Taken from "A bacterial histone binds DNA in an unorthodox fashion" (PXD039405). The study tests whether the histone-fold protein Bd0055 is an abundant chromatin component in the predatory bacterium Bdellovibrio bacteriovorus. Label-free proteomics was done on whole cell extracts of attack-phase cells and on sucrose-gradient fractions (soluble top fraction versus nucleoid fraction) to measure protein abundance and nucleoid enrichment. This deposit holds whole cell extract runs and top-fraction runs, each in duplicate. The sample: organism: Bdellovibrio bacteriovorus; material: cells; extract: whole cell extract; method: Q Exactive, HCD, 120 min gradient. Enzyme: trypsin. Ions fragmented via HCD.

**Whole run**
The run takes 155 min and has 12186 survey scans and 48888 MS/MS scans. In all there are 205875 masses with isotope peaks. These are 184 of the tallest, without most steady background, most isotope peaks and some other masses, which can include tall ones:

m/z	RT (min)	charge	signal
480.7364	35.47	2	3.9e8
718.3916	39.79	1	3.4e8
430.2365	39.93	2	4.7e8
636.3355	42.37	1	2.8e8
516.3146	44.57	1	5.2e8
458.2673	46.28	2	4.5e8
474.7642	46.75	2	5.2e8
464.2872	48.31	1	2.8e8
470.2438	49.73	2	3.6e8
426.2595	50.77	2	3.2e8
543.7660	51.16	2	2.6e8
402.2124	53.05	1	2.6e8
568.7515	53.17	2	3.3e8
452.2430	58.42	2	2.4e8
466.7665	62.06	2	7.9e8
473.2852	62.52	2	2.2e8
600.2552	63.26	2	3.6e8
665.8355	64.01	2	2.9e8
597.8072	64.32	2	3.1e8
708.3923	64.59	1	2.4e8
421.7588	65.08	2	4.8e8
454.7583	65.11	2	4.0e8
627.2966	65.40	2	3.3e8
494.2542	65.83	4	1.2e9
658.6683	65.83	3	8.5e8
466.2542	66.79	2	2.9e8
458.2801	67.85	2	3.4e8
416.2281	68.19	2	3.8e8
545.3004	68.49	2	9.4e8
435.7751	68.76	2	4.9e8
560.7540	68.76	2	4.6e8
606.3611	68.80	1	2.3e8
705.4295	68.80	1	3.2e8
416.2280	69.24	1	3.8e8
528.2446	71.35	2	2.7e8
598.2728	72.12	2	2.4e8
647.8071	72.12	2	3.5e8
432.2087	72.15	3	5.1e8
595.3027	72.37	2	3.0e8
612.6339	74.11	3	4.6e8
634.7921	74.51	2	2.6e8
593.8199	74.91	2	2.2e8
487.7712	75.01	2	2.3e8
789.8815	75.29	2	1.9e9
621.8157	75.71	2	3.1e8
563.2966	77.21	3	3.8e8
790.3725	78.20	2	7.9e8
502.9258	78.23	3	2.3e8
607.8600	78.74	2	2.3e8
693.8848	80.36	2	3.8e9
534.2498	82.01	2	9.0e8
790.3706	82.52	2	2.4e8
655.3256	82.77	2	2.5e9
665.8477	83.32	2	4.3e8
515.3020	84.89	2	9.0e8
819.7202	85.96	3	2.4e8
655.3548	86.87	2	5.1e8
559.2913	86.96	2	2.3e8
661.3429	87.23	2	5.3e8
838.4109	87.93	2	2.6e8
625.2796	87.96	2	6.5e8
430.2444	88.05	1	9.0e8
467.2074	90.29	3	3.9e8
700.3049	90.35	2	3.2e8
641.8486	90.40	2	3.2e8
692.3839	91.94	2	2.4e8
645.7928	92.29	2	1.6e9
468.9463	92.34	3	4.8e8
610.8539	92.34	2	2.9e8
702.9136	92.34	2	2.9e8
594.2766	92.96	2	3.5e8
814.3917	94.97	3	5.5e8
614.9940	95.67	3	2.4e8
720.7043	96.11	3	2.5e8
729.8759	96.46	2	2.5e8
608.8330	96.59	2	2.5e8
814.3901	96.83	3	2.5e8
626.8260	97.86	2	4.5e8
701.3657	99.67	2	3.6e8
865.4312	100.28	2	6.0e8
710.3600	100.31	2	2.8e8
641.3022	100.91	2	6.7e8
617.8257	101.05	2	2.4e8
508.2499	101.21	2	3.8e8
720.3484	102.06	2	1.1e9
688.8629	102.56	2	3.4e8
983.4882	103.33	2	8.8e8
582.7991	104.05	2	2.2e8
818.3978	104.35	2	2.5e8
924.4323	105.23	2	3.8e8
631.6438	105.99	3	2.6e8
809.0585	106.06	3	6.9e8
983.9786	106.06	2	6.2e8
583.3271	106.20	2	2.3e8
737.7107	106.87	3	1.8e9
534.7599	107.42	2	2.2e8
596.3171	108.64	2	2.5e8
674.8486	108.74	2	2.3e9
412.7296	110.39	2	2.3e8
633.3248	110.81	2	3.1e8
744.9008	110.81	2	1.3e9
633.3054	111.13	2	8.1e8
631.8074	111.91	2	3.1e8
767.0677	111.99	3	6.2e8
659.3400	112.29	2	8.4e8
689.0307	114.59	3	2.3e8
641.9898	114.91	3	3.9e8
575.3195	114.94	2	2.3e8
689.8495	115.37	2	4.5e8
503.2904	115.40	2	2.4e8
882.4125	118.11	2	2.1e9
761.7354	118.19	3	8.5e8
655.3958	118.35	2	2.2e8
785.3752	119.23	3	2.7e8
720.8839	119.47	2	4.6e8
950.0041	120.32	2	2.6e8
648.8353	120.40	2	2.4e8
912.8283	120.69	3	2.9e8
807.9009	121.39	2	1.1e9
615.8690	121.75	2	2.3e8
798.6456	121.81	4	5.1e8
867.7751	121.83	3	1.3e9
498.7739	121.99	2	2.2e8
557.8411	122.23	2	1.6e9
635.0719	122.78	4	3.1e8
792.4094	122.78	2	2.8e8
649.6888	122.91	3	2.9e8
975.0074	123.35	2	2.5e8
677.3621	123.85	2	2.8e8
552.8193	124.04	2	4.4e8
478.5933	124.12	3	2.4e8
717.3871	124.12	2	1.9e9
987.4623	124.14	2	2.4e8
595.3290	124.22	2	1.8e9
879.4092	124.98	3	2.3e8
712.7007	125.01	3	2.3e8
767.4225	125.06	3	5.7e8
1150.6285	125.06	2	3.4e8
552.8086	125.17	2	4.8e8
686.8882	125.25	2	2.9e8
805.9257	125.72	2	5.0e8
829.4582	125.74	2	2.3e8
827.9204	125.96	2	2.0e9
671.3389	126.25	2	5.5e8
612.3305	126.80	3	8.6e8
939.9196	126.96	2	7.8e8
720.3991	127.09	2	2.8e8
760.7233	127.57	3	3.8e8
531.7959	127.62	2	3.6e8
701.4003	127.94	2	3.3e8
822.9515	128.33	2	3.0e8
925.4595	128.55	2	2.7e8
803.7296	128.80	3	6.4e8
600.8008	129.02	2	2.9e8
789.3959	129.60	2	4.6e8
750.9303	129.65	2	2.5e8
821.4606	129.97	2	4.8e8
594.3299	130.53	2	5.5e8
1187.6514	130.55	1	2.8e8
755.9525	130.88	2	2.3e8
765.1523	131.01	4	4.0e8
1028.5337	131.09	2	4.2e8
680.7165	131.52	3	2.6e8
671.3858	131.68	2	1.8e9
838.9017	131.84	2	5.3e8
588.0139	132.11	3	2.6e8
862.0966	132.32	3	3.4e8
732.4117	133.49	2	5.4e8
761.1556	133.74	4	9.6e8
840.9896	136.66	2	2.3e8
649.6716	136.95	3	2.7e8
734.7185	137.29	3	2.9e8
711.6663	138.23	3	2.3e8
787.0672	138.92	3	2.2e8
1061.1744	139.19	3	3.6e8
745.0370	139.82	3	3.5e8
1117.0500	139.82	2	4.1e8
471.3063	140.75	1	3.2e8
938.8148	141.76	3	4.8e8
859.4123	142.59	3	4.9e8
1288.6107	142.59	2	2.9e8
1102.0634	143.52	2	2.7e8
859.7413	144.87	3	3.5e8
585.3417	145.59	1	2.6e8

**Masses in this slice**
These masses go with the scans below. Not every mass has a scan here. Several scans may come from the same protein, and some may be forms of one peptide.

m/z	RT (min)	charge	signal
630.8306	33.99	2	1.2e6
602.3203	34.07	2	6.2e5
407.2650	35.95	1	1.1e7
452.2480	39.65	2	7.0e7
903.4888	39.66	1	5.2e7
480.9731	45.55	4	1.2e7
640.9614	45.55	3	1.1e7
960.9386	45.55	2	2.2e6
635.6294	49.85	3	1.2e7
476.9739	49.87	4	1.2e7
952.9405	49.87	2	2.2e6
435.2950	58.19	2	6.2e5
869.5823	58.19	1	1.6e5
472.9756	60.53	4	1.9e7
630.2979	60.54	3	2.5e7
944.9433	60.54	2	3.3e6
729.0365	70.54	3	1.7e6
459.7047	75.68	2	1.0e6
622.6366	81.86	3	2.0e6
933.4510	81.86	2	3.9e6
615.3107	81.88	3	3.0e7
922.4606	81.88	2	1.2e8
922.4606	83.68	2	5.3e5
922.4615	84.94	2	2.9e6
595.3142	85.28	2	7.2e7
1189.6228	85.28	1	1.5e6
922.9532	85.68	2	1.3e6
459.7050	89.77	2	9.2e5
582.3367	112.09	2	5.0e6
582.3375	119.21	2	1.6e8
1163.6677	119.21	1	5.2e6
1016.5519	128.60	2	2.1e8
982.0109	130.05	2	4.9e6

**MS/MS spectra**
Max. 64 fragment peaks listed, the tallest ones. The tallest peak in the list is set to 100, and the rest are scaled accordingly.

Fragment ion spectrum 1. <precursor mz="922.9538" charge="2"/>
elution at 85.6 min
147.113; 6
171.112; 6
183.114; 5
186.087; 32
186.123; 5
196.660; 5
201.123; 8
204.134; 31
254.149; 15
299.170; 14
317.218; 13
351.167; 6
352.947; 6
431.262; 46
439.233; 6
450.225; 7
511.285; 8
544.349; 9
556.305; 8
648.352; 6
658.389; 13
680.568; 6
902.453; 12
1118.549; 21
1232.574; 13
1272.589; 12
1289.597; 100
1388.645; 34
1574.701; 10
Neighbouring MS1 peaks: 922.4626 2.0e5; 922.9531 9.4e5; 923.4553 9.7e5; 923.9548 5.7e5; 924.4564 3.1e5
Fragment ions:
- 147.113: y1 +K
- 204.134: y2 +G
- 317.218: y3 +L
- 431.262: y4 +N
- 544.349: y5 +I
- 658.389: y6 +N
- 902.453: y8 +N[Deamidated]E
- 1232.574: y11 +NTD
- 1289.597: y12 +G
- 556.305: b6
- 186.123: y2-H2O
- 254.149: b3-H2O
- 439.233: b5-H2O
- 171.112: internal IG
- 183.114: internal SI-H2O
- 186.087: internal GQ
- 201.123: internal SI
- 299.170: internal IGQ
Proposed peptide: ASIGQVGNTDN[Deamidated]ENINLGK
Probability correct: 0.90
From: Large ribosomal subunit protein uL2 (rplB, Q6MJ17)

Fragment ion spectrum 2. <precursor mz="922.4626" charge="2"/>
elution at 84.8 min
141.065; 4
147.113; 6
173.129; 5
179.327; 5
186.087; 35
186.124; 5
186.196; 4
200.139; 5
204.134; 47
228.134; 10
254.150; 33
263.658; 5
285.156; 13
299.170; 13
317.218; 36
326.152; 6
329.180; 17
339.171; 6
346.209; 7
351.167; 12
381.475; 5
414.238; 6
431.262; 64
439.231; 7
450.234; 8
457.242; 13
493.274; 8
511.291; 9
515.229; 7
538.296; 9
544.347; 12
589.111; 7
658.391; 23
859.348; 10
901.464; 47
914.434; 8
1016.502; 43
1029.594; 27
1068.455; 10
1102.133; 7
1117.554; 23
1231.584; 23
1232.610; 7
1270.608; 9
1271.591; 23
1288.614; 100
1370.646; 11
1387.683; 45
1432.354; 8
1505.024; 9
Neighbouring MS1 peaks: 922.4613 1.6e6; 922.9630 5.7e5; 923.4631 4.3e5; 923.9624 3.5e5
Compared with scan 1, the neutral mass is about 0.98 Da lighter. Recurring here: scan 1's y1, y2, y3, y4, y5 and y6. Shifted by that mass: that scan's y8 to 901.464, y11 to 1231.584, y12 to 1288.614.
Fragment ions:
- 147.113: y1 +K
- 204.134: y2 +G
- 317.218: y3 +L
- 431.262: y4 +N
- 544.347: y5 +I
- 658.391: y6 +N
- 901.464: y8 +NE
- 1016.502: y9 +D
- 1117.554: y10 +T
- 1231.584: y11 +N
- 1288.614: y12 +G
- 1387.683: y13 +V
- 329.180: b4
- 457.242: b5 +Q
- 186.124: y2-H2O
- 414.238: y4-NH3
- 1270.608: y12-H2O
- 1271.591: y12-NH3
- 1370.646: y13-NH3
- 141.065: b2-H2O
- 254.150: b3-H2O
- 439.231: b5-H2O
- 538.296: b6-H2O
- 186.087: internal GQ
- 200.139: internal QV-CO
- 228.134: internal QV
- 285.156: internal GQV
- 299.170: internal IGQ
Proposed peptide: ASIGQVGNTDNENINLGK
Probability correct: 0.99
From: Large ribosomal subunit protein uL2 (rplB, Q6MJ17)

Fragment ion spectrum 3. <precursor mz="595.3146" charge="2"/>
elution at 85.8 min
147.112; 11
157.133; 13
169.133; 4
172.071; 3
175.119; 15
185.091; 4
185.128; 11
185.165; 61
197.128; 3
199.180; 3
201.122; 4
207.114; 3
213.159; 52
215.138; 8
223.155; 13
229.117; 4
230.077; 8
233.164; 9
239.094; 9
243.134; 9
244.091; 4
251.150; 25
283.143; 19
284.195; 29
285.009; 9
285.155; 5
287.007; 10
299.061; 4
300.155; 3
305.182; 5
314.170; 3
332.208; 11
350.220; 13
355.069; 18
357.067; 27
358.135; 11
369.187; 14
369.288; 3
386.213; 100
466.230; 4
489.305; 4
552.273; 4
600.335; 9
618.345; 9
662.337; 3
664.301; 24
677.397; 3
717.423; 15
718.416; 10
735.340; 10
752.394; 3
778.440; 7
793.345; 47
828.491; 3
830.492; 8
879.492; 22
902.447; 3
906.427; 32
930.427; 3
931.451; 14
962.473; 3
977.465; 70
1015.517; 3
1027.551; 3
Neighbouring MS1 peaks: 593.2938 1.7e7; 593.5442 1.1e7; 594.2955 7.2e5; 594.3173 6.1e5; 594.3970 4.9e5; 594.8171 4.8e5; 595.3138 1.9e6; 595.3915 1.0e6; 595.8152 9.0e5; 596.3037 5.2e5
Fragment ions:
- 175.119: y1 +R
- 386.213: y3 +PN
- 664.301: y5 +YD
- 793.345: y6 +E
- 906.427: y7 +I
- 977.465: y8 +A
- 213.159: b2 +VI
- 284.195: b3 +A
- 1015.517: b9
- 369.187: y3-NH3
- 185.165: a2
- 157.133: internal IA-CO
- 185.128: internal IA
- 215.138: internal IE-CO
- 243.134: internal IE
- 314.170: internal AIE
Proposed peptide: VIAIEYDPNR
Probability correct: 0.99
From: Large ribosomal subunit protein uL2 (rplB, Q6MJ17)

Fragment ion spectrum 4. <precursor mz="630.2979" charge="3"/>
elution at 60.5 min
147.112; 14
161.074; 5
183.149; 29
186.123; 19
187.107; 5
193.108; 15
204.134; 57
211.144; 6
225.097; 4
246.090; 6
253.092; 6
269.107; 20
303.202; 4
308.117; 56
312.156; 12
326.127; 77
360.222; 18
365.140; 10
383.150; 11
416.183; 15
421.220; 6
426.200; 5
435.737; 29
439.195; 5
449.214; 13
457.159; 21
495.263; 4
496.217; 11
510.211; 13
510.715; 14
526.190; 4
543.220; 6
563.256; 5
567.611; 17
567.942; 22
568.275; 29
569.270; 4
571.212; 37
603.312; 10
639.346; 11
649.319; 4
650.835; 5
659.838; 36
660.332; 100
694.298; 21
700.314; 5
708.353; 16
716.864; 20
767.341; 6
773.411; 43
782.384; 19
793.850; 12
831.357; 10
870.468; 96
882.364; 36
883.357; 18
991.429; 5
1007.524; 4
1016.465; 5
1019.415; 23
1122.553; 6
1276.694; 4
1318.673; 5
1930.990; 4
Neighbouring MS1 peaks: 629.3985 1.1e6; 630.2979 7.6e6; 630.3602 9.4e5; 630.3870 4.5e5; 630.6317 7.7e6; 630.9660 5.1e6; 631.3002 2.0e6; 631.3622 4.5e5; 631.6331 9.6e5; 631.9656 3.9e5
Fragment ions:
- 147.112: y1 +K
- 204.134: y2 +G
- 303.202: y3 +V
- 360.222: y4 +G
- 603.312: y7 +GGE
- 660.332: y8 +G
- 773.411: y9 +L
- 870.468: y10 +P
- 435.737: y10^2
- 1007.524: y11 +H
- 1122.553: y12 +D
- 1318.673: y14 +PV
- 659.838: y14^2
- 716.864: y15^2 +N
- 782.384: y16^2 +M
- 567.611: y17^3 +H
- 326.127: b3 +GMH
- 571.212: b5 +MN
- 767.341: b7 +PV
- 882.364: b8 +D
- 1019.415: b9 +H
- 510.211: b9^2
- 793.850: b16^2
- 186.123: y2-H2O
- 187.107: y2-NH3
- 495.263: y11-H2O^2
- 650.835: y14-H2O^2
- 708.353: y15-NH3^2
- 308.117: b3-H2O
- 161.074: a2
- 991.429: a9
- 183.149: internal PL-CO
- 211.144: internal PL
- 225.097: internal DH-CO
- 246.090: internal MN
- 253.092: internal DH
- 269.107: internal MH
- 312.156: internal PVD
- 383.150: internal HMN
- 426.200: internal NPVD
- 449.214: internal PVDH
- 510.715: b9^2 iso1
- 567.942: y17^3 iso1
- 568.275: y17^3 iso2
Proposed peptide: GMHMNPVDHPLGGGEGVGK
Probability correct: 0.99
From: Large ribosomal subunit protein uL2 (rplB, Q6MJ17)

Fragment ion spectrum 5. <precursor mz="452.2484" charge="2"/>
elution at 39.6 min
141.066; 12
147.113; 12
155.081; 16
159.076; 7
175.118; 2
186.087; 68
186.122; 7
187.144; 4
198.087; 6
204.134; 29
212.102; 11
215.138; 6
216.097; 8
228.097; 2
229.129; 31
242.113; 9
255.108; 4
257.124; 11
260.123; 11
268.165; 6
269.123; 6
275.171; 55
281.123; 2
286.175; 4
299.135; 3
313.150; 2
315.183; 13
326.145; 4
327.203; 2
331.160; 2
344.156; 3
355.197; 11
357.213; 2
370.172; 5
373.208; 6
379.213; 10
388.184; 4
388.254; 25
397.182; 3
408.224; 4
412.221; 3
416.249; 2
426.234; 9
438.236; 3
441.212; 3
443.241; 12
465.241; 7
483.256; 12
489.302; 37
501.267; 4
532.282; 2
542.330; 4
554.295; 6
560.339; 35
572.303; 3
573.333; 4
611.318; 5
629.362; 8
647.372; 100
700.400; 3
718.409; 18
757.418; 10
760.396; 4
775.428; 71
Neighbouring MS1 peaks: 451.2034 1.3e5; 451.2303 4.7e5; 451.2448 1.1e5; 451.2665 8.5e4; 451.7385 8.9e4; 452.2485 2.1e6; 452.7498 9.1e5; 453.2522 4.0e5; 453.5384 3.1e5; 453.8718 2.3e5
Fragment ions:
- 147.113: y1 +K
- 204.134: y2 +G
- 275.171: y3 +A
- 388.254: y4 +L
- 489.302: y5 +T
- 560.339: y6 +A
- 647.372: y7 +S
- 718.409: y8 +A
- 775.428: y9 +G
- 186.087: b3 +GAG
- 257.124: b4 +A
- 344.156: b5 +S
- 186.122: y2-H2O
- 542.330: y6-H2O
- 629.362: y7-H2O
- 315.183: y7-H2O^2
- 700.400: y8-H2O
- 757.418: y9-H2O
- 379.213: y9-H2O^2
- 326.145: b5-H2O
- 397.182: b6-H2O
- 611.318: b8-H2O
- 229.129: a4
- 443.241: parent-H2O^2
- 141.066: internal AS-H2O
- 159.076: internal AS
- 187.144: internal TL-CO
- 198.087: internal GAS-H2O
- 215.138: internal TL
- 216.097: internal GAS
- 242.113: internal SAT-H2O
- 260.123: internal SAT
- 268.165: internal ATL-H2O
- 286.175: internal ATL
- 331.160: internal ASAT
- 357.213: internal ATLA
- 373.208: internal SATL
Proposed peptide: GAGASATLAGK
Probability correct: 0.99
From: Large ribosomal subunit protein uL2 (rplB, Q6MJ17)

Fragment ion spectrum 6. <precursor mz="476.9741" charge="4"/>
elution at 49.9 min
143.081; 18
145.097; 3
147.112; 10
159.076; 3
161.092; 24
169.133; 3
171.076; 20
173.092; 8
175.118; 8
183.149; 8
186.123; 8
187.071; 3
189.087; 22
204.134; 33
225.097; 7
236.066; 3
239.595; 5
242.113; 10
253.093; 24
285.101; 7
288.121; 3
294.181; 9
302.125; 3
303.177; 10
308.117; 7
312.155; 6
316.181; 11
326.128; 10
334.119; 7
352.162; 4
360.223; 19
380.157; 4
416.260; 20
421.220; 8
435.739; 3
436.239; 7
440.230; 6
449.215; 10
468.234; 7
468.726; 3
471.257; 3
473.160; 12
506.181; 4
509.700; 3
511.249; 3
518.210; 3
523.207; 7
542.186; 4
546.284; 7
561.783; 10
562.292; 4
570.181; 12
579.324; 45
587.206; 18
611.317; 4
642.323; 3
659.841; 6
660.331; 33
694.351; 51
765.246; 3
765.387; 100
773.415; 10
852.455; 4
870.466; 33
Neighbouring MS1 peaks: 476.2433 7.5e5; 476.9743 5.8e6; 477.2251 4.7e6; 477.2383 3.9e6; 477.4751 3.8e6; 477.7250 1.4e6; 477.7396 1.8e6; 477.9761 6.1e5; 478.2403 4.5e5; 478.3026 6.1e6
Relative to scan 4, this peptide measures about 16.00 Da heavier. Recurring here: that scan's y1, y2, y4, y8, y9, y10, y10^2 and y14^2. Moved by the same mass, divided by the ion's charge: scan 4's b5 to 587.206, b9^2 to 518.210.
Fragment ions:
- 147.112: y1 +K
- 204.134: y2 +G
- 360.223: y4 +GV
- 546.284: y6 +GE
- 660.331: y8 +GG
- 773.415: y9 +L
- 870.466: y10 +P
- 435.739: y10^2
- 561.783: y12^2 +DH
- 611.317: y13^2 +V
- 659.841: y14^2 +P
- 440.230: y14^3
- 326.128: b3 +GMH
- 473.160: b4 +M[Oxidation]
- 587.206: b5 +N
- 518.210: b9^2
- 186.123: y2-H2O
- 471.257: y5-H2O
- 642.323: y8-H2O
- 852.455: y10-H2O
- 308.117: b3-H2O
- 523.207: b5-CH4SO
- 570.181: b5-NH3
- 285.101: b5-H2O^2
- 334.119: b6-NH3^2
- 509.700: b9-NH3^2
- 312.155: internal PVD
- 352.162: internal VDH
- 449.215: internal PVDH
- 511.249: internal PLGGGE
Proposed peptide: GMHM[Oxidation]NPVDHPLGGGEGVGK
Probability correct: 0.95
From: Large ribosomal subunit protein uL2 (rplB, Q6MJ17)
Probable second peptide in the scan: STADYIQR/2 at m/z 477.24, with y1 175.118, b2 189.087, y2 303.177, y3 416.260, y4 579.324, y5 694.351, y6 765.387

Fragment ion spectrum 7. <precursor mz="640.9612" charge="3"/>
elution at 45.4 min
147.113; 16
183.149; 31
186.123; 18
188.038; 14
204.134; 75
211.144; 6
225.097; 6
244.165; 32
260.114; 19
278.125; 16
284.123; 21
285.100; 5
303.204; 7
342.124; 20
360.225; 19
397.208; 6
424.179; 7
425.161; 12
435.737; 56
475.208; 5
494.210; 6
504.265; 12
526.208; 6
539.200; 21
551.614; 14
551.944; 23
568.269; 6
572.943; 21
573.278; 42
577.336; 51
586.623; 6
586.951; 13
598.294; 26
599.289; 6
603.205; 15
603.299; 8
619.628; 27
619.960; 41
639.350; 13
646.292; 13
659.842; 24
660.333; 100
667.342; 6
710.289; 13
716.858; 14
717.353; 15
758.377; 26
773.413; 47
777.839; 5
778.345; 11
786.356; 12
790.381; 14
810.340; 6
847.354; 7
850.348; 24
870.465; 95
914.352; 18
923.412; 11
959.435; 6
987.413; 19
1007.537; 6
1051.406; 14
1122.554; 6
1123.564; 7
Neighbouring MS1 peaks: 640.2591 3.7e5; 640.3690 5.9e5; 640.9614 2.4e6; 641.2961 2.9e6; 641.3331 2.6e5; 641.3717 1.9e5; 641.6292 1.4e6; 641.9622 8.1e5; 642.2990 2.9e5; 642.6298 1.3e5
Compared with scan 6, this peptide measures about 15.99 Da heavier. Recurring here: that scan's y1, y2, y4, y8, y9, y10, y10^2 and y14^2. Shifted by that mass, divided by the ion's charge: that scan's b3 to 342.124, b5 to 603.205, b9^2 to 526.208.
Fragment ions:
- 147.113: y1 +K
- 204.134: y2 +G
- 303.204: y3 +V
- 360.225: y4 +G
- 660.333: y8
- 773.413: y9 +L
- 870.465: y10 +P
- 435.737: y10^2
- 1007.537: y11 +H
- 504.265: y11^2
- 1122.554: y12 +D
- 659.842: y14^2 +PV
- 716.858: y15^2 +N
- 790.381: y16^2 +M[Oxidation]
- 572.943: y17^3 +H
- 342.124: b3 +GM[Oxidation]H
- 603.205: b5 +M[Oxidation]N
- 914.352: b8 +PVD
- 1051.406: b9 +H
- 526.208: b9^2
- 186.123: y2-H2O
- 758.377: y16-CH4SO^2
- 923.412: y18-H2O^2
- 278.125: b3-CH4SO
- 425.161: b4-CH4SO
- 539.200: b5-CH4SO
- 850.348: b8-CH4SO
- 987.413: b9-CH4SO
- 619.628: parent-CH4SO^3
- 183.149: internal PL-CO
- 211.144: internal PL
- 285.100: internal M[Oxidation]H
- 573.278: y17^3 iso1
- 619.960: parent-CH4SO^3 iso1
- 1123.564: y12 iso1
Proposed peptide: GM[Oxidation]HM[Oxidation]NPVDHPLGGGEGVGK
Probability correct: 0.99
From: Large ribosomal subunit protein uL2 (rplB, Q6MJ17)

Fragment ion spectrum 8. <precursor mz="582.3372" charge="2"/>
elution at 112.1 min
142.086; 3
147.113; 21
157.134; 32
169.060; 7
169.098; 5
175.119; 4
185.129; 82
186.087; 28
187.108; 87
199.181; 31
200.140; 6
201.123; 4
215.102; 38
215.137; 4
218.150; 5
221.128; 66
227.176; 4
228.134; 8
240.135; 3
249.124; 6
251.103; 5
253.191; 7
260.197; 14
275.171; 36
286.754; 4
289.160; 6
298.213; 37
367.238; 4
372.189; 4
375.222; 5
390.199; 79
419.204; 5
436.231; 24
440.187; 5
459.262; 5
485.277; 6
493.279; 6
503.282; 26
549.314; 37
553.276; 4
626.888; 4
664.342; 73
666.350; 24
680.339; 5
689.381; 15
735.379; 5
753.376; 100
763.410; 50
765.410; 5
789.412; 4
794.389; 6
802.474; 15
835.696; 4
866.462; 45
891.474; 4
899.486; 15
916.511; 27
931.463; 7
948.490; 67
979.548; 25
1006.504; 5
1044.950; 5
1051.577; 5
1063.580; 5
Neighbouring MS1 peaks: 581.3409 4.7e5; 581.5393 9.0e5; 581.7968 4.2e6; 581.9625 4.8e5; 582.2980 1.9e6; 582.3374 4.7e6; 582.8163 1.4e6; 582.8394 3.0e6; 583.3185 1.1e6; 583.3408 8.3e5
Fragment ions:
- 147.113: y1 +K
- 218.150: y2 +A
- 275.171: y3 +G
- 390.199: y4 +D
- 503.282: y5 +I
- 666.350: y6 +Y
- 753.376: y7 +S
- 866.462: y8 +I
- 979.548: y9 +L
- 185.129: b2 +IA
- 298.213: b3 +L
- 200.140: y2-H2O
- 201.123: y2-NH3
- 372.189: y4-H2O
- 485.277: y5-H2O
- 157.134: a2
- 199.181: internal LI-CO
- 227.176: internal LI
- 251.103: internal SY
Proposed peptide: IALISYIDGAK
Probability correct: 0.99
From: Large ribosomal subunit protein uL2 (rplB, Q6MJ17)
Probable second peptide in the scan: DVGQVDIFGGR/2 at m/z 581.80, with y1 175.119, b2 215.102, y3 289.160, y4 436.231, y5 549.314, y6 664.342, y7 763.410, y8 891.474, y9 948.490

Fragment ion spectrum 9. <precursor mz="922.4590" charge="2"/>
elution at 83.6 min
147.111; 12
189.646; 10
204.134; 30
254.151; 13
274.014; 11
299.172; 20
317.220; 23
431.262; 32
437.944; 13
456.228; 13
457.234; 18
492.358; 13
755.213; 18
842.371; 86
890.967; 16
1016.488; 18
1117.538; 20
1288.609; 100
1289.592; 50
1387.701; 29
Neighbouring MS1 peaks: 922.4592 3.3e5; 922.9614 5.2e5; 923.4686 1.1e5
The same precursor as scan 2. The peaks in common include that scan's y1, y2, y3, y4, y9, y10, y12 and y13.
Fragment ions:
- 147.111: y1 +K
- 204.134: y2 +G
- 317.220: y3 +L
- 431.262: y4 +N
- 1016.488: y9
- 1117.538: y10 +T
- 1288.609: y12 +GN
- 1387.701: y13 +V
- 457.234: b5
- 254.151: b3-H2O
- 299.172: internal IGQ
Proposed peptide: ASIGQVGNTDNENINLGK
Probability correct: 0.90
From: Large ribosomal subunit protein uL2 (rplB, Q6MJ17)

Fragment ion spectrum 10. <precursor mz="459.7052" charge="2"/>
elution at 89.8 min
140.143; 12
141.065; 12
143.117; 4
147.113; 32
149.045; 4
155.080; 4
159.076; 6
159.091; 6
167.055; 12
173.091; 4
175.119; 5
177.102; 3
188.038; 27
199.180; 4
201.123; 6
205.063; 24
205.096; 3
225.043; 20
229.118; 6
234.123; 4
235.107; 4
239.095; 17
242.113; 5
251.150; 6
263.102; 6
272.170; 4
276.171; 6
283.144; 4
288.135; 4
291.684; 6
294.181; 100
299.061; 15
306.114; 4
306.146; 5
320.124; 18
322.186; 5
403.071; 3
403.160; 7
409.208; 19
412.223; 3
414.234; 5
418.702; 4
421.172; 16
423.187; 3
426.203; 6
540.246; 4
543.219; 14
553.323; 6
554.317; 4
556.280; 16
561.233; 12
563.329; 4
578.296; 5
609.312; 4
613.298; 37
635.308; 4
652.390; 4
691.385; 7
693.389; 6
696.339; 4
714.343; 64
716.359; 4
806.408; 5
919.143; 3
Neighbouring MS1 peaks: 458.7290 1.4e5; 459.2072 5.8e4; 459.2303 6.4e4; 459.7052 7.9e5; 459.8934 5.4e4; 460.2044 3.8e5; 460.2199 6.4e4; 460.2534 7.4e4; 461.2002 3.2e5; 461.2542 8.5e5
Fragment ions:
- 147.113: y1 +K
- 294.181: y2 +F
- 409.208: y3 +D
- 556.280: y4 +F
- 613.298: y5 +G
- 714.343: y6 +T
- 205.063: b2 +GM[Oxidation]
- 306.114: b3 +T
- 276.171: y2-H2O
- 696.339: y6-H2O
- 141.065: b2-CH4SO
- 242.113: b3-CH4SO
- 561.233: b6-CH4SO
- 159.076: internal TG
- 177.102: internal GF-CO
- 205.096: internal GF
- 235.107: internal FD-CO
- 263.102: internal FD
- 288.135: internal TGF-H2O
- 306.146: internal TGF
- 320.124: internal GFD
- 421.172: internal TGFD
Proposed peptide: GM[Oxidation]TGFDFK
Probability correct: 0.99
From: Large ribosomal subunit protein uL2 (rplB, Q6MJ17)

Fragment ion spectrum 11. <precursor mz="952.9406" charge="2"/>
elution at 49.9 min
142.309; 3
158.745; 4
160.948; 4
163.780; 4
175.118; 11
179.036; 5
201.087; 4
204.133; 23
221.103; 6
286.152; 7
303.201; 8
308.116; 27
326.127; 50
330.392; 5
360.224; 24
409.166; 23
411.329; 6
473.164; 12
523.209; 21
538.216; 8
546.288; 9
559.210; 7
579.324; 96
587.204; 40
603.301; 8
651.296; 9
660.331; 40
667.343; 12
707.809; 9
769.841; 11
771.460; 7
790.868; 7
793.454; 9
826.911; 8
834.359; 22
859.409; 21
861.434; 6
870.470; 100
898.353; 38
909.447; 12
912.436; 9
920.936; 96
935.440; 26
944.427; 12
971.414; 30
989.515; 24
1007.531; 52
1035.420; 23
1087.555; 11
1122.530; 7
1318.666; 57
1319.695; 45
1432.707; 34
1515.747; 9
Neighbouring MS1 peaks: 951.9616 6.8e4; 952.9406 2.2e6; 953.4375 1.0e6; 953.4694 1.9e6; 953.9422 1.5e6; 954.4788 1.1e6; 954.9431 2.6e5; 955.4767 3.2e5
The same neutral mass as scan 6, at another charge and at about the same time. The peaks in common include scan 6's b3, b4, b5, y2, y4, y6, y8 and y10.
Fragment ions:
- 204.133: y2 +GK
- 303.201: y3 +V
- 360.224: y4 +G
- 546.288: y6 +GE
- 603.301: y7 +G
- 660.331: y8 +G
- 870.470: y10 +PL
- 1007.531: y11 +H
- 1318.666: y14 +PVD
- 1432.707: y15 +N
- 326.127: b3 +GMH
- 473.164: b4 +M[Oxidation]
- 587.204: b5 +N
- 898.353: b8 +PVD
- 1035.420: b9 +H
- 989.515: y11-H2O
- 1515.747: y16-CH4SO
- 308.116: b3-H2O
- 409.166: b4-CH4SO
- 523.209: b5-CH4SO
- 834.359: b8-CH4SO
- 971.414: b9-CH4SO
- 559.210: a5
- 920.936: parent-CH4SO^2
- 944.427: parent-NH3^2
Proposed peptide: GMHM[Oxidation]NPVDHPLGGGEGVGK
Probability correct: 0.99
From: Large ribosomal subunit protein uL2 (rplB, Q6MJ17)

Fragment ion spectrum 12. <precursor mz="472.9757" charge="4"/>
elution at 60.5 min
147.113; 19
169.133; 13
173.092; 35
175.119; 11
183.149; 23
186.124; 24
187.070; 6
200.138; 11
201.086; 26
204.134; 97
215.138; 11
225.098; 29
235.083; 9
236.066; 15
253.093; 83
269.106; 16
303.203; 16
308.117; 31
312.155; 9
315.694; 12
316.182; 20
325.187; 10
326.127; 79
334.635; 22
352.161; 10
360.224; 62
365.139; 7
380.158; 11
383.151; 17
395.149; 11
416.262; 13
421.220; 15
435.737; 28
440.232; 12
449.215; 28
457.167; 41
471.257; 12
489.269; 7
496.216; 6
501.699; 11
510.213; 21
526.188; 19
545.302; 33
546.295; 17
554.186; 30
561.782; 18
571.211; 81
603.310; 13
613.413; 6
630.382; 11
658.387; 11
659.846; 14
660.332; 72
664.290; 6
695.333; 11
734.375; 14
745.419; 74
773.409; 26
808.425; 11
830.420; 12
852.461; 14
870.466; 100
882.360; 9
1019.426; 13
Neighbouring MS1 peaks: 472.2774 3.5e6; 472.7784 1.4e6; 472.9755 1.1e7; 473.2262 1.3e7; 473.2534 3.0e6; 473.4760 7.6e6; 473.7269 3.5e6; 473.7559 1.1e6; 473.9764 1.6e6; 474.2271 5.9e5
Same neutral mass as scan 4, in a different charge state and at about the same time. Recurring here: that scan's y3, y4, y7, y8, y9, y10, y10^2 and y14^2.
Fragment ions:
- 147.113: y1 +K
- 204.134: y2 +G
- 303.203: y3 +V
- 360.224: y4 +G
- 489.269: y5 +E
- 546.295: y6 +G
- 603.310: y7 +G
- 660.332: y8 +G
- 773.409: y9 +L
- 870.466: y10 +P
- 435.737: y10^2
- 561.782: y12^2 +DH
- 659.846: y14^2 +PV
- 440.232: y14^3
- 326.127: b3 +GMH
- 457.167: b4 +M
- 571.211: b5 +N
- 334.635: b6^2 +P
- 882.360: b8 +VD
- 1019.426: b9 +H
- 510.213: b9^2
- 186.124: y2-H2O
- 471.257: y5-H2O
- 852.461: y10-H2O
- 308.117: b3-H2O
- 554.186: b5-NH3
- 501.699: b9-NH3^2
- 187.070: internal GE
- 225.098: internal DH-CO
- 253.093: internal DH
- 269.106: internal MH
- 312.155: internal PVD
- 325.187: internal PLGG
- 352.161: internal VDH
- 383.151: internal HMN
- 449.215: internal PVDH
Proposed peptide: GMHMNPVDHPLGGGEGVGK
Probability correct: 0.99
From: Large ribosomal subunit protein uL2 (rplB, Q6MJ17)

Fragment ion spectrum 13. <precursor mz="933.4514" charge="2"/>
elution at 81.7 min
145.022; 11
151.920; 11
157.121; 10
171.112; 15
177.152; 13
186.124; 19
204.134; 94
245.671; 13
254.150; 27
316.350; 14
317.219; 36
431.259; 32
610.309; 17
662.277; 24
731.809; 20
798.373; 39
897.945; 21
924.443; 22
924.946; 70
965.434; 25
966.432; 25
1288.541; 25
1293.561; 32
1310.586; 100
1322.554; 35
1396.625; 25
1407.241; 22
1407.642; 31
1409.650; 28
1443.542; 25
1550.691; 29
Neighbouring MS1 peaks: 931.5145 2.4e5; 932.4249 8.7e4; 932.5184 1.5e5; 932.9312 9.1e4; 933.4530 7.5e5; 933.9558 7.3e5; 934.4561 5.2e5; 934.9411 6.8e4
Fragment ions:
- 204.134: y2 +GK
- 317.219: y3 +L
- 431.259: y4 +N
- 1310.586: y12
- 1409.650: y13 +V
- 897.945: y17^2
- 965.434: b10
- 1322.554: b13 +NEN
- 186.124: y2-H2O
- 1293.561: y12-NH3
- 254.150: b3-H2O
- 924.443: parent-H2O^2
- 924.946: parent-NH3^2
- 171.112: internal IG
- 966.432: b10 iso1
Proposed peptide: ASIGQVGNTDNENINLGK + a sodium ion in place of a proton (+21.982 Da) (site open)
Probability correct: 0.40
From: Large ribosomal subunit protein uL2 (rplB, Q6MJ17), if the peptide is right

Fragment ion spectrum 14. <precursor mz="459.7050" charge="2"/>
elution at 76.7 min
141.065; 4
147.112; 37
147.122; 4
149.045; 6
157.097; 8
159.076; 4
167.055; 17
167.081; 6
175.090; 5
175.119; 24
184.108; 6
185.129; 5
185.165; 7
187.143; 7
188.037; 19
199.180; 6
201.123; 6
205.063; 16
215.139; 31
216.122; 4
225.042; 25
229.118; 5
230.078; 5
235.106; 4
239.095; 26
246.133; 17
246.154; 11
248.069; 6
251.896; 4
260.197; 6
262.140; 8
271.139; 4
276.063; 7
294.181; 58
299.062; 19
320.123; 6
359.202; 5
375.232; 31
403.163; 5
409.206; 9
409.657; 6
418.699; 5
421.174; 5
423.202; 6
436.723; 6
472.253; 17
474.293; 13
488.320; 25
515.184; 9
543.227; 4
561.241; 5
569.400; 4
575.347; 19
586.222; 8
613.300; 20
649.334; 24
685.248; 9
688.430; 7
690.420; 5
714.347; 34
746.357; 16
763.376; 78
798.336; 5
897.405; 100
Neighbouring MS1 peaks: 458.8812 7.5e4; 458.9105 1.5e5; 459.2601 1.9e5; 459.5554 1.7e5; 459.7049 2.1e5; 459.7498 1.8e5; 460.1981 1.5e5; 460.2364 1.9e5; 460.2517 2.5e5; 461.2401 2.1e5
Same precursor as scan 10, but 13 min earlier. The peaks in common include that scan's b2, y1, y2, y3, y5 and y6.
Fragment ions:
- 147.112: y1 +K
- 294.181: y2 +F
- 409.206: y3 +D
- 613.300: y5 +GF
- 714.347: y6 +T
- 205.063: b2 +GM[Oxidation]
- 141.065: b2-CH4SO
Proposed peptide: GM[Oxidation]TGFDFK
Probability correct: 0.99
From: Large ribosomal subunit protein uL2 (rplB, Q6MJ17)

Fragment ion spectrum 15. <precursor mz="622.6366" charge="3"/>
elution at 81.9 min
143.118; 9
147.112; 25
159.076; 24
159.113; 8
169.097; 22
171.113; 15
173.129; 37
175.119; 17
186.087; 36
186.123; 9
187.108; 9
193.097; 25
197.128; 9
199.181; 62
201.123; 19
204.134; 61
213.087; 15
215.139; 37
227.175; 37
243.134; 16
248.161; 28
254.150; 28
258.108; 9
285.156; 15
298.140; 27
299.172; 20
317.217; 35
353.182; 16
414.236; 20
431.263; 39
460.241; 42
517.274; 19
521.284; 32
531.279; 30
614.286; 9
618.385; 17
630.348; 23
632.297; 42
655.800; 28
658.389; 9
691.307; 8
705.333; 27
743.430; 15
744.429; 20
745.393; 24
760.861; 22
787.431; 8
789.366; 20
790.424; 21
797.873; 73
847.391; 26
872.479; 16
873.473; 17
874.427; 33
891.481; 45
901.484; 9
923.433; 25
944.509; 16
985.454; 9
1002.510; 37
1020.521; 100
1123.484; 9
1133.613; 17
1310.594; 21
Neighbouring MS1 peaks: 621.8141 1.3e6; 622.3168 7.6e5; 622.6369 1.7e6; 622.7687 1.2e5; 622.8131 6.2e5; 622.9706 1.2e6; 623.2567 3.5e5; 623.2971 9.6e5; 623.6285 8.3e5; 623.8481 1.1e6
Compared with scan 2, the neutral mass is about 21.98 Da heavier. The peaks in common include scan 2's y1, y2, y3, y4 and y6. Moved by the same mass: that scan's y12 to 1310.594.
Fragment ions:
- 147.112: y1 +K
- 204.134: y2 +G
- 317.217: y3 +L
- 159.113: y3^2
- 431.263: y4 +N
- 658.389: y6 +NI
- 787.431: y7 +E
- 1310.594: y12
- 655.800: y12^2
- 705.333: y13^2 +V
- 797.873: y15^2 +GQ
- 159.076: b2 +AS
- 186.123: y2-H2O
- 187.108: y2-NH3
- 414.236: y4-NH3
- 789.366: y15-NH3^2
- 254.150: b3-H2O
- 285.156: internal GQV
- 299.172: internal IGQ
Proposed peptide: ASIGQVGNTDNENINLGK plus a sodium ion in place of a proton (+21.982 Da), site not determined
Probability correct: 0.90
From: Large ribosomal subunit protein uL2 (rplB, Q6MJ17)

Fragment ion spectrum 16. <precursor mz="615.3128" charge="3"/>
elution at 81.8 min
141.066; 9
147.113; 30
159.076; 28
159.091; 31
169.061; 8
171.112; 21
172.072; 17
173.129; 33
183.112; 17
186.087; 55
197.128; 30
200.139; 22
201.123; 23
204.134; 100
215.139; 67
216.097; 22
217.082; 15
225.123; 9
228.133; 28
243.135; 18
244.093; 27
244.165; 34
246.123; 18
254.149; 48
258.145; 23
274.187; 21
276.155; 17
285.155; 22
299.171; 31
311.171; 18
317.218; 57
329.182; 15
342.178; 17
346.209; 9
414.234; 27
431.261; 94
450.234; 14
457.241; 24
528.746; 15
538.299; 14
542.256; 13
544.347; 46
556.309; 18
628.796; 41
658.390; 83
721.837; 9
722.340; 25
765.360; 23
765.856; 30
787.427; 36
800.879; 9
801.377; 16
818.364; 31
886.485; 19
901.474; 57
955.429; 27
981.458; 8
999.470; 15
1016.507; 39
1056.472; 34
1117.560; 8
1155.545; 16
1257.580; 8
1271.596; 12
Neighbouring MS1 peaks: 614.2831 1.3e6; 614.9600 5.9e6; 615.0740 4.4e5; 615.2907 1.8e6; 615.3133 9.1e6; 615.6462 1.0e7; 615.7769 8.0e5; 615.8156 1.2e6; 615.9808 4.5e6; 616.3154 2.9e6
Same neutral mass as scan 2, in a different charge state, but 3 min earlier. The peaks in common include scan 2's y2, y3, y4, y5, y6, y8, y9 and y10.
Fragment ions:
- 147.113: y1 +K
- 204.134: y2 +G
- 317.218: y3 +L
- 431.261: y4 +N
- 544.347: y5 +I
- 658.390: y6 +N
- 787.427: y7 +E
- 901.474: y8 +N
- 1016.507: y9 +D
- 1117.560: y10 +T
- 159.076: b2 +AS
- 329.182: b4 +IG
- 457.241: b5 +Q
- 556.309: b6 +V
- 414.234: y4-NH3
- 999.470: y9-NH3
- 1271.596: y12-NH3
- 141.066: b2-H2O
- 254.149: b3-H2O
- 311.171: b4-H2O
- 538.299: b6-H2O
- 244.165: a3
- 171.112: internal IG
- 172.072: internal GN
- 173.129: internal SI-CO
- 183.112: internal SI-H2O
- 186.087: internal GQ
- 200.139: internal QV-CO
- 201.123: internal SI
- 216.097: internal NT
- 217.082: internal TD
- 228.133: internal QV
- 244.093: internal NE
- 258.145: internal SIG
- 285.155: internal GQV
- 299.171: internal IGQ
- 342.178: internal NIN
Proposed peptide: ASIGQVGNTDNENINLGK
Probability correct: 0.99
From: Large ribosomal subunit protein uL2 (rplB, Q6MJ17)
Probable second peptide in the scan: ELASWTVTHFEHEEK/3 at m/z 614.96, with b2 243.135, y2 276.155, y4 542.256, y6 818.364, y7 955.429, y8 1056.472, y9 1155.545

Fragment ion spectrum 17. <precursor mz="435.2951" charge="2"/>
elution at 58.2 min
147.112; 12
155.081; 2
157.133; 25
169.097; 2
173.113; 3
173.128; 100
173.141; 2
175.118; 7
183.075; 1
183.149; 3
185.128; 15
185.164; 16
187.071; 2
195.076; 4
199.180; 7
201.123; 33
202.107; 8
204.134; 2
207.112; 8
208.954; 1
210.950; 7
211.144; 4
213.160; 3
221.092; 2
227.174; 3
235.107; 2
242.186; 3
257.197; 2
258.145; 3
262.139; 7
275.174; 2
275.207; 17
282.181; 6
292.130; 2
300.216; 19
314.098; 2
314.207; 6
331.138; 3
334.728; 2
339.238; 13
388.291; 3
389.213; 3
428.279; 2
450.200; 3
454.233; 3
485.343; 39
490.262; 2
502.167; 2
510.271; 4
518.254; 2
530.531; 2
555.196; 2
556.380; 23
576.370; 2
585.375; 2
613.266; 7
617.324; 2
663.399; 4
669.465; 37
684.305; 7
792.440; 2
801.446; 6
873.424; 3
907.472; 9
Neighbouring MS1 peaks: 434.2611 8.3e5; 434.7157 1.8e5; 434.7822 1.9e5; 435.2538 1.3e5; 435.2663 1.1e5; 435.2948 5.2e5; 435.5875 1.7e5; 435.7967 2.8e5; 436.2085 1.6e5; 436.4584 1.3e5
Fragment ions:
- 147.112: y1 +K
- 275.207: y2 +K
- 388.291: y3 +L
- 485.343: y4 +P
- 556.380: y5 +A
- 669.465: y6 +L
- 201.123: b2 +SL
- 314.207: b3 +L
- 257.197: y2-H2O
- 173.128: a2
- 157.133: internal LA-CO
- 169.097: internal AP
- 183.149: internal PL-CO
- 185.128: internal LA
- 199.180: internal LL-CO
- 211.144: internal PL
- 227.174: internal LL
- 242.186: internal LK
- 282.181: internal LAP
- 339.238: internal PLK
Proposed peptide: SLLAPLKK
Probability correct: 0.99
From: Large ribosomal subunit protein uL2 (rplB, Q6MJ17)
Probable second peptide in the scan: VLLADESSTIKK/3 at m/z 435.25, with b2 213.160, y5 576.370, y6 663.399, y7 792.440, y8 907.472

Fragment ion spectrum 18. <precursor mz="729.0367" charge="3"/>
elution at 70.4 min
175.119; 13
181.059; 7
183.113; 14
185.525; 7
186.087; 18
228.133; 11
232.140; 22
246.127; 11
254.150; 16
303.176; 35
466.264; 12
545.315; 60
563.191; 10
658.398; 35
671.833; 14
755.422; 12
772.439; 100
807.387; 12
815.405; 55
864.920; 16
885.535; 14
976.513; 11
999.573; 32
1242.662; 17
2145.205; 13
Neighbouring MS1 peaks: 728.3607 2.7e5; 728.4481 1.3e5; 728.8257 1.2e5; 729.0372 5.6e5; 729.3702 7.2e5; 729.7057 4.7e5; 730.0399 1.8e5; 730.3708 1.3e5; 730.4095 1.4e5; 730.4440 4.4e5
Relative to scan 16, the neutral mass is about 341.17 Da heavier. Moved by the same mass: scan 16's y2 to 545.315 (y5 here), y3 to 658.398 (y6 here), y4 to 772.439 (y7 here), y5 to 885.535 (y8 here), y6 to 999.573 (y9 here).
Fragment ions:
- 175.119: y1 +R
- 232.140: y2 +G
- 303.176: y3 +A
- 545.315: y5 +GK[Carbamidomethyl]
- 658.398: y6 +L
- 772.439: y7 +N
- 885.535: y8 +I
- 999.573: y9 +N
- 1242.662: y11 +NE
- 815.405: y15^2
- 864.920: y16^2 +V
- 755.422: y7-NH3
- 254.150: b3-H2O
- 186.087: internal GQ
- 228.133: internal QV
Proposed peptide: ASIGQVGNTDNENINLGK[Carbamidomethyl]AGR
Probability correct: 0.75
From: Large ribosomal subunit protein uL2 (rplB, Q6MJ17), if the peptide is right

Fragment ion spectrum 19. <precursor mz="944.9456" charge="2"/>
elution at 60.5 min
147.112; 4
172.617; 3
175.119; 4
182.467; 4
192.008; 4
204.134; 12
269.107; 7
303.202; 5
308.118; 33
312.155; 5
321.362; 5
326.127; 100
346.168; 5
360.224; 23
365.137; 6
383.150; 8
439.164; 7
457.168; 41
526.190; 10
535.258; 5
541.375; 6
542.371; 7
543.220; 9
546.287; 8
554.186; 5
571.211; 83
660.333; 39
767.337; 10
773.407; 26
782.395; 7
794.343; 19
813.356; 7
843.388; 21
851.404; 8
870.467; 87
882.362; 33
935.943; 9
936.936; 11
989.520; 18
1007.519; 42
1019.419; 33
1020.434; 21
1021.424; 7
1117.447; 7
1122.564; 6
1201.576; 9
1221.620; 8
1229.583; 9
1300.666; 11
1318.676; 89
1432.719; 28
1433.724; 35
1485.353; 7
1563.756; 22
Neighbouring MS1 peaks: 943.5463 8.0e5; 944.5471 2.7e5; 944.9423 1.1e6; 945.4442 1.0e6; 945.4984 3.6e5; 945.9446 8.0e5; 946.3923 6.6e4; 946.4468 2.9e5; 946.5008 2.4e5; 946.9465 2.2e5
The same neutral mass as scan 12, at another charge and at about the same time. Shared peaks include that scan's y1, y2, y3, y4, y6, y8, y9 and y10.
Fragment ions:
- 147.112: y1 +K
- 204.134: y2 +G
- 303.202: y3 +V
- 360.224: y4 +G
- 546.287: y6 +GE
- 660.333: y8 +GG
- 773.407: y9 +L
- 870.467: y10 +P
- 1007.519: y11 +H
- 1122.564: y12 +D
- 1221.620: y13 +V
- 1318.676: y14 +P
- 1432.719: y15 +N
- 1563.756: y16 +M
- 326.127: b3 +GMH
- 457.168: b4 +M
- 571.211: b5 +N
- 767.337: b7 +PV
- 882.362: b8 +D
- 1019.419: b9 +H
- 843.388: b17^2
- 989.520: y11-H2O
- 1300.666: y14-H2O
- 308.118: b3-H2O
- 439.164: b4-H2O
- 554.186: b5-NH3
- 935.943: parent-H2O^2
- 269.107: internal MH
- 312.155: internal PVD
- 383.150: internal HMN
- 1433.724: y15 iso1
Proposed peptide: GMHMNPVDHPLGGGEGVGK
Probability correct: 0.99
From: Large ribosomal subunit protein uL2 (rplB, Q6MJ17)

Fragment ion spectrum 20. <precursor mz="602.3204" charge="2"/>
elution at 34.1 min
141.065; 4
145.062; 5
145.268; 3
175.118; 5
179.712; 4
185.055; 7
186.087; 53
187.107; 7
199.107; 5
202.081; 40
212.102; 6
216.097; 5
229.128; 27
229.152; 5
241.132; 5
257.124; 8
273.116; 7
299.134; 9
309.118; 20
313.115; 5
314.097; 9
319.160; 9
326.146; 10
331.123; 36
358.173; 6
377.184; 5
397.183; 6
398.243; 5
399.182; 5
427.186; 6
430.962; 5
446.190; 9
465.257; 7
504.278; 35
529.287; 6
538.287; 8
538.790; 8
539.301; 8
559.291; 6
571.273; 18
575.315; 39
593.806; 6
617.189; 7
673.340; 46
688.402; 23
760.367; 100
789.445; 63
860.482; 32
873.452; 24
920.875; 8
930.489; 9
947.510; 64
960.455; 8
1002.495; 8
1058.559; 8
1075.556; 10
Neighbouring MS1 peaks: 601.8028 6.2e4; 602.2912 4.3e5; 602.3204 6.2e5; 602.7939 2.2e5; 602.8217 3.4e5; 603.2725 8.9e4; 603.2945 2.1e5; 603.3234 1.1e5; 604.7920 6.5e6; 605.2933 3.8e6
Against scan 5, this peptide measures about 300.14 Da heavier. Recurring here: scan 5's b3 and b4. Moved by the same mass: that scan's y2 to 504.278 (y5 here), y3 to 575.315 (y6 here), y4 to 688.402 (y7 here), y5 to 789.445 (y8 here), y6 to 860.482 (y9 here).
Fragment ions:
- 319.160: y3 +GDK
- 504.278: y5 +GK
- 575.315: y6 +A
- 688.402: y7 +L
- 789.445: y8 +T
- 860.482: y9 +A
- 947.510: y10 +S
- 1075.556: y12 +GA
- 538.287: y12^2
- 186.087: b3 +GAG
- 257.124: b4 +A
- 930.489: y10-NH3
- 465.257: y10-H2O^2
- 1058.559: y12-NH3
- 529.287: y12-H2O^2
- 326.146: b5-H2O
- 397.183: b6-H2O
- 229.128: a4
- 593.806: parent-NH3^2
- 216.097: internal GAS
- 358.173: internal GKGD
- 538.790: y12^2 iso1
Proposed peptide: GAGASATLAGKGDK
Probability correct: 0.99
From: Large ribosomal subunit protein uL2 (rplB, Q6MJ17)

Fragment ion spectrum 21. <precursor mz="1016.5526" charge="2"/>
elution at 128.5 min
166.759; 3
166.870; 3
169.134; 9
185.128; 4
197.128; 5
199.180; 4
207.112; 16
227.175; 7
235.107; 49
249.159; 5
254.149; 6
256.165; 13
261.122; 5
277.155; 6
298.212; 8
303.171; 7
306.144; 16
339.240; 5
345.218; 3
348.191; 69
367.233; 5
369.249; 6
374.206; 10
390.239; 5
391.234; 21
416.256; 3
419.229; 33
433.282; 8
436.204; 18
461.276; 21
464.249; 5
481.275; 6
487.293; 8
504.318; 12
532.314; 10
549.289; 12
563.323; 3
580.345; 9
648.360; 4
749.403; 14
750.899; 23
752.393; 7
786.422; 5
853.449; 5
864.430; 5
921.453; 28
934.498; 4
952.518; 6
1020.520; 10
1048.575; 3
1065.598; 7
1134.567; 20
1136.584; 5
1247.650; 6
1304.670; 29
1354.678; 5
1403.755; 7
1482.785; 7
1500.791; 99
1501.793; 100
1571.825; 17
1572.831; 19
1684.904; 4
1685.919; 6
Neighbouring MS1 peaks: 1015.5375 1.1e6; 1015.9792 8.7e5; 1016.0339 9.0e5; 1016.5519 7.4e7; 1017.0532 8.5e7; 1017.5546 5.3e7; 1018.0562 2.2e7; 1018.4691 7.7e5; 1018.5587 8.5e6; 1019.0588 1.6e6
Fragment ions:
- 436.204: y4
- 549.289: y5 +I
- 648.360: y6 +V
- 749.403: y7 +T
- 864.430: y8 +D
- 921.453: y9 +G
- 1020.520: y10 +V
- 1134.567: y11 +N
- 1247.650: y12 +L
- 1304.670: y13 +G
- 1500.791: y15 +PV
- 750.899: y15^2
- 1571.825: y16 +A
- 786.422: y16^2
- 1684.904: y17 +L
- 235.107: b2 +AY
- 348.191: b3 +I
- 461.276: b4 +L
- 532.314: b5 +A
- 1482.785: y15-H2O
- 207.112: a2
- 433.282: a4
- 504.318: a5
- 169.134: internal PV-CO
- 185.128: internal LA
- 197.128: internal PV
- 199.180: internal IL-CO
- 227.175: internal IL
- 249.159: internal YI-CO
- 254.149: internal PVG
- 277.155: internal YI
- 298.212: internal ILA
- 367.233: internal PVGL
- 390.239: internal YIL
- 481.275: internal PVGLN
- 580.345: internal PVGLNV
- 1501.793: y15 iso1
- 1572.831: y16 iso1
- 1685.919: y17 iso1
Proposed peptide: AYILAPVGLNVGDTVISSDK
Probability correct: 0.50
Not ruled out: AYIIAPVGLNVGDTVLSSDK - 0.50
Mass alone cannot separate the I and L versions.
From: Large ribosomal subunit protein uL2 (rplB, Q6MJ17)

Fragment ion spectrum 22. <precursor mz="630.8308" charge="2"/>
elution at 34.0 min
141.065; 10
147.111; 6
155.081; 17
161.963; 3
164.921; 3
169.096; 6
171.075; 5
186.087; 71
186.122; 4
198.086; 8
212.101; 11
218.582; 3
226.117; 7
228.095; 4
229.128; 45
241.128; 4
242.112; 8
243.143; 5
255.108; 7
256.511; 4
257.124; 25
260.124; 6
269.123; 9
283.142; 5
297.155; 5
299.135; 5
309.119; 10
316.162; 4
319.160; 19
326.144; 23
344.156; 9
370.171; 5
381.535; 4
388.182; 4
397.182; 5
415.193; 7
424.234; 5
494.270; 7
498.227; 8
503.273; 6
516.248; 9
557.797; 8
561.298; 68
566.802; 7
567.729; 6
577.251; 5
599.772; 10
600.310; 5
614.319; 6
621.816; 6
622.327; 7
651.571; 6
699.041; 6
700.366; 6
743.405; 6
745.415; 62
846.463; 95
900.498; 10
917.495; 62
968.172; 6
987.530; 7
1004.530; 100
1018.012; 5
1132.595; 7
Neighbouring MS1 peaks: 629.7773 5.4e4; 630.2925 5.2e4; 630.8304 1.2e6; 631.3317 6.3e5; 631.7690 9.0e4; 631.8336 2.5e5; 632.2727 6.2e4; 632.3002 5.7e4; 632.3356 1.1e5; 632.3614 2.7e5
Compared with scan 20, this peptide measures about 57.02 Da heavier. Shared peaks include that scan's b3, b4 and y3. Shifted by that mass: that scan's y5 to 561.298, y7 to 745.415, y8 to 846.463, y9 to 917.495, y10 to 1004.530.
Fragment ions:
- 147.111: y1 +K
- 319.160: y3 +GD
- 561.298: y5 +GK[Carbamidomethyl]
- 745.415: y7 +LA
- 846.463: y8 +T
- 917.495: y9 +A
- 1004.530: y10 +S
- 1132.595: y12 +GA
- 566.802: y12^2
- 186.087: b3 +GAG
- 257.124: b4 +A
- 344.156: b5 +S
- 415.193: b6 +A
- 516.248: b7 +T
- 700.366: b9 +LA
- 614.319: y6-H2O
- 557.797: y12-H2O^2
- 326.144: b5-H2O
- 397.182: b6-H2O
- 498.227: b7-H2O
- 229.128: a4
- 316.162: a5
- 621.816: parent-H2O^2
- 622.327: parent-NH3^2
- 242.112: internal SAT-H2O
- 243.143: internal GK[Carbamidomethyl]
- 260.124: internal SAT
Proposed peptide: GAGASATLAGK[Carbamidomethyl]GDK
Probability correct: 0.70
From: Large ribosomal subunit protein uL2 (rplB, Q6MJ17), if the peptide is right

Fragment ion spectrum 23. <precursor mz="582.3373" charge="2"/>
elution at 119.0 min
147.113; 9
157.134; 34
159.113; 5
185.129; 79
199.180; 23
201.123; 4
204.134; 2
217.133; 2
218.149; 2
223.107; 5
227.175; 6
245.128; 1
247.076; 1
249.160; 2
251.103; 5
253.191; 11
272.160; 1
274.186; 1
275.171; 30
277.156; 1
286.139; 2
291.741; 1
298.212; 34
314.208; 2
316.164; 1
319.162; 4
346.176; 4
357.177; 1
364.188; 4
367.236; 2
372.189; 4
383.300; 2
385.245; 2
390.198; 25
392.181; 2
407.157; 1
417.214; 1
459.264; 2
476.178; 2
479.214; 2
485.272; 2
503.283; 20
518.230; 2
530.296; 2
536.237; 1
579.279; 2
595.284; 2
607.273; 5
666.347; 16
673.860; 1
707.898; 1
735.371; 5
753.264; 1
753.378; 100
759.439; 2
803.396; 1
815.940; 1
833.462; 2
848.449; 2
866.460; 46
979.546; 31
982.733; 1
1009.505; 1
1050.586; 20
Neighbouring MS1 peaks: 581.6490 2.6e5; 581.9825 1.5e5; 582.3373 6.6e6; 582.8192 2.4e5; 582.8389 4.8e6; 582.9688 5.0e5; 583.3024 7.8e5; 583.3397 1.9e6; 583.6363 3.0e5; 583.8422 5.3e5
The same precursor as scan 8, but 7 min later. Recurring here: scan 8's y2, y3, y4, y5, y6, y7, y8 and y9.
Fragment ions:
- 147.113: y1 +K
- 218.149: y2 +A
- 275.171: y3 +G
- 390.198: y4 +D
- 503.283: y5 +I
- 666.347: y6 +Y
- 753.378: y7 +S
- 866.460: y8 +I
- 979.546: y9 +L
- 1050.586: y10 +A
- 185.129: b2 +IA
- 298.212: b3 +L
- 201.123: y2-NH3
- 372.189: y4-H2O
- 485.272: y5-H2O
- 735.371: y7-H2O
- 848.449: y8-H2O
- 157.134: a2
- 199.180: internal LI-CO
- 223.107: internal SY-CO
- 227.175: internal LI
- 249.160: internal YI-CO
- 251.103: internal SY
- 277.156: internal YI
- 286.139: internal IDG
- 314.208: internal LIS
- 346.176: internal ISY-H2O
- 357.177: internal IDGA
- 364.188: internal ISY
- 385.245: internal ALIS
- 392.181: internal YID
- 479.214: internal SYID
Proposed peptide: IALISYIDGAK
Probability correct: 0.99
From: Large ribosomal subunit protein uL2 (rplB, Q6MJ17)

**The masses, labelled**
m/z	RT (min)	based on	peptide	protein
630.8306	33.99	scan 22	GAGASATLAGK[Carbamidomethyl]GDK (uncertain)	rplB, if the peptide is right
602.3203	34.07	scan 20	GAGASATLAGKGDK	rplB
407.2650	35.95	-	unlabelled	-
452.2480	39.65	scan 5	GAGASATLAGK	rplB
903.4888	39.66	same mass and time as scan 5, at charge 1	GAGASATLAGK	rplB
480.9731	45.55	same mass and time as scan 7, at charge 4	GM[Oxidation]HM[Oxidation]NPVDHPLGGGEGVGK	rplB
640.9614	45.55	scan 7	GM[Oxidation]HM[Oxidation]NPVDHPLGGGEGVGK	rplB
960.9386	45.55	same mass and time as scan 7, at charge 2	GM[Oxidation]HM[Oxidation]NPVDHPLGGGEGVGK	rplB
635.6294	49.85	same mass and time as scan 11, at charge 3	GMHM[Oxidation]NPVDHPLGGGEGVGK	rplB
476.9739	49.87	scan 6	GMHM[Oxidation]NPVDHPLGGGEGVGK	rplB
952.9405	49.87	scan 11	GMHM[Oxidation]NPVDHPLGGGEGVGK	rplB
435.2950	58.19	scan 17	SLLAPLKK	rplB
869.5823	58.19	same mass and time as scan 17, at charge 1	SLLAPLKK	rplB
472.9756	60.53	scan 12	GMHMNPVDHPLGGGEGVGK	rplB
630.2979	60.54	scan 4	GMHMNPVDHPLGGGEGVGK	rplB
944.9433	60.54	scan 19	GMHMNPVDHPLGGGEGVGK	rplB
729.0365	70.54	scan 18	ASIGQVGNTDNENINLGK[Carbamidomethyl]AGR (uncertain)	rplB, if the peptide is right
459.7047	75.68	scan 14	GM[Oxidation]TGFDFK	rplB
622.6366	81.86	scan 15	ASIGQVGNTDNENINLGK plus a sodium ion in place of a proton (+21.982 Da), site not determined	rplB
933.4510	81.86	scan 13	ASIGQVGNTDNENINLGK with a sodium ion in place of a proton (+21.982 Da) (unlocalised) (only a guess)	rplB, if the peptide is right
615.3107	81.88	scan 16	ASIGQVGNTDNENINLGK	rplB
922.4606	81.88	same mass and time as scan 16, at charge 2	ASIGQVGNTDNENINLGK	rplB
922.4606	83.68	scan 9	ASIGQVGNTDNENINLGK	rplB
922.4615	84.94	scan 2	ASIGQVGNTDNENINLGK	rplB
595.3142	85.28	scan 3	VIAIEYDPNR	rplB
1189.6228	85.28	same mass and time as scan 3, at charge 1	VIAIEYDPNR	rplB
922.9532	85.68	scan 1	ASIGQVGNTDN[Deamidated]ENINLGK	rplB
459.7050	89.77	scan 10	GM[Oxidation]TGFDFK	rplB
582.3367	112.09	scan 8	IALISYIDGAK	rplB
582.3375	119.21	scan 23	IALISYIDGAK	rplB
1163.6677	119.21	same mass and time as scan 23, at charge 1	IALISYIDGAK	rplB
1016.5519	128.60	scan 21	AYILAPVGLNVGDTVISSDK (I or L uncertain)	rplB
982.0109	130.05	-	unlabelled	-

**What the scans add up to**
- Scans 1, 2, 3, 4, 5, 6, 7, 8, 9, 10, 11, 12, 14, 15, 16, 17, 19, 20, 21 and 23: 9 peptides of Large ribosomal subunit protein uL2 (rplB, Q6MJ17). These scans cover residues 15-22, 32-39, 78-87, 91-121, 157-170, 190-207 and 222-240 of its 272 residues. Scans 13, 18 and 22 may belong here too.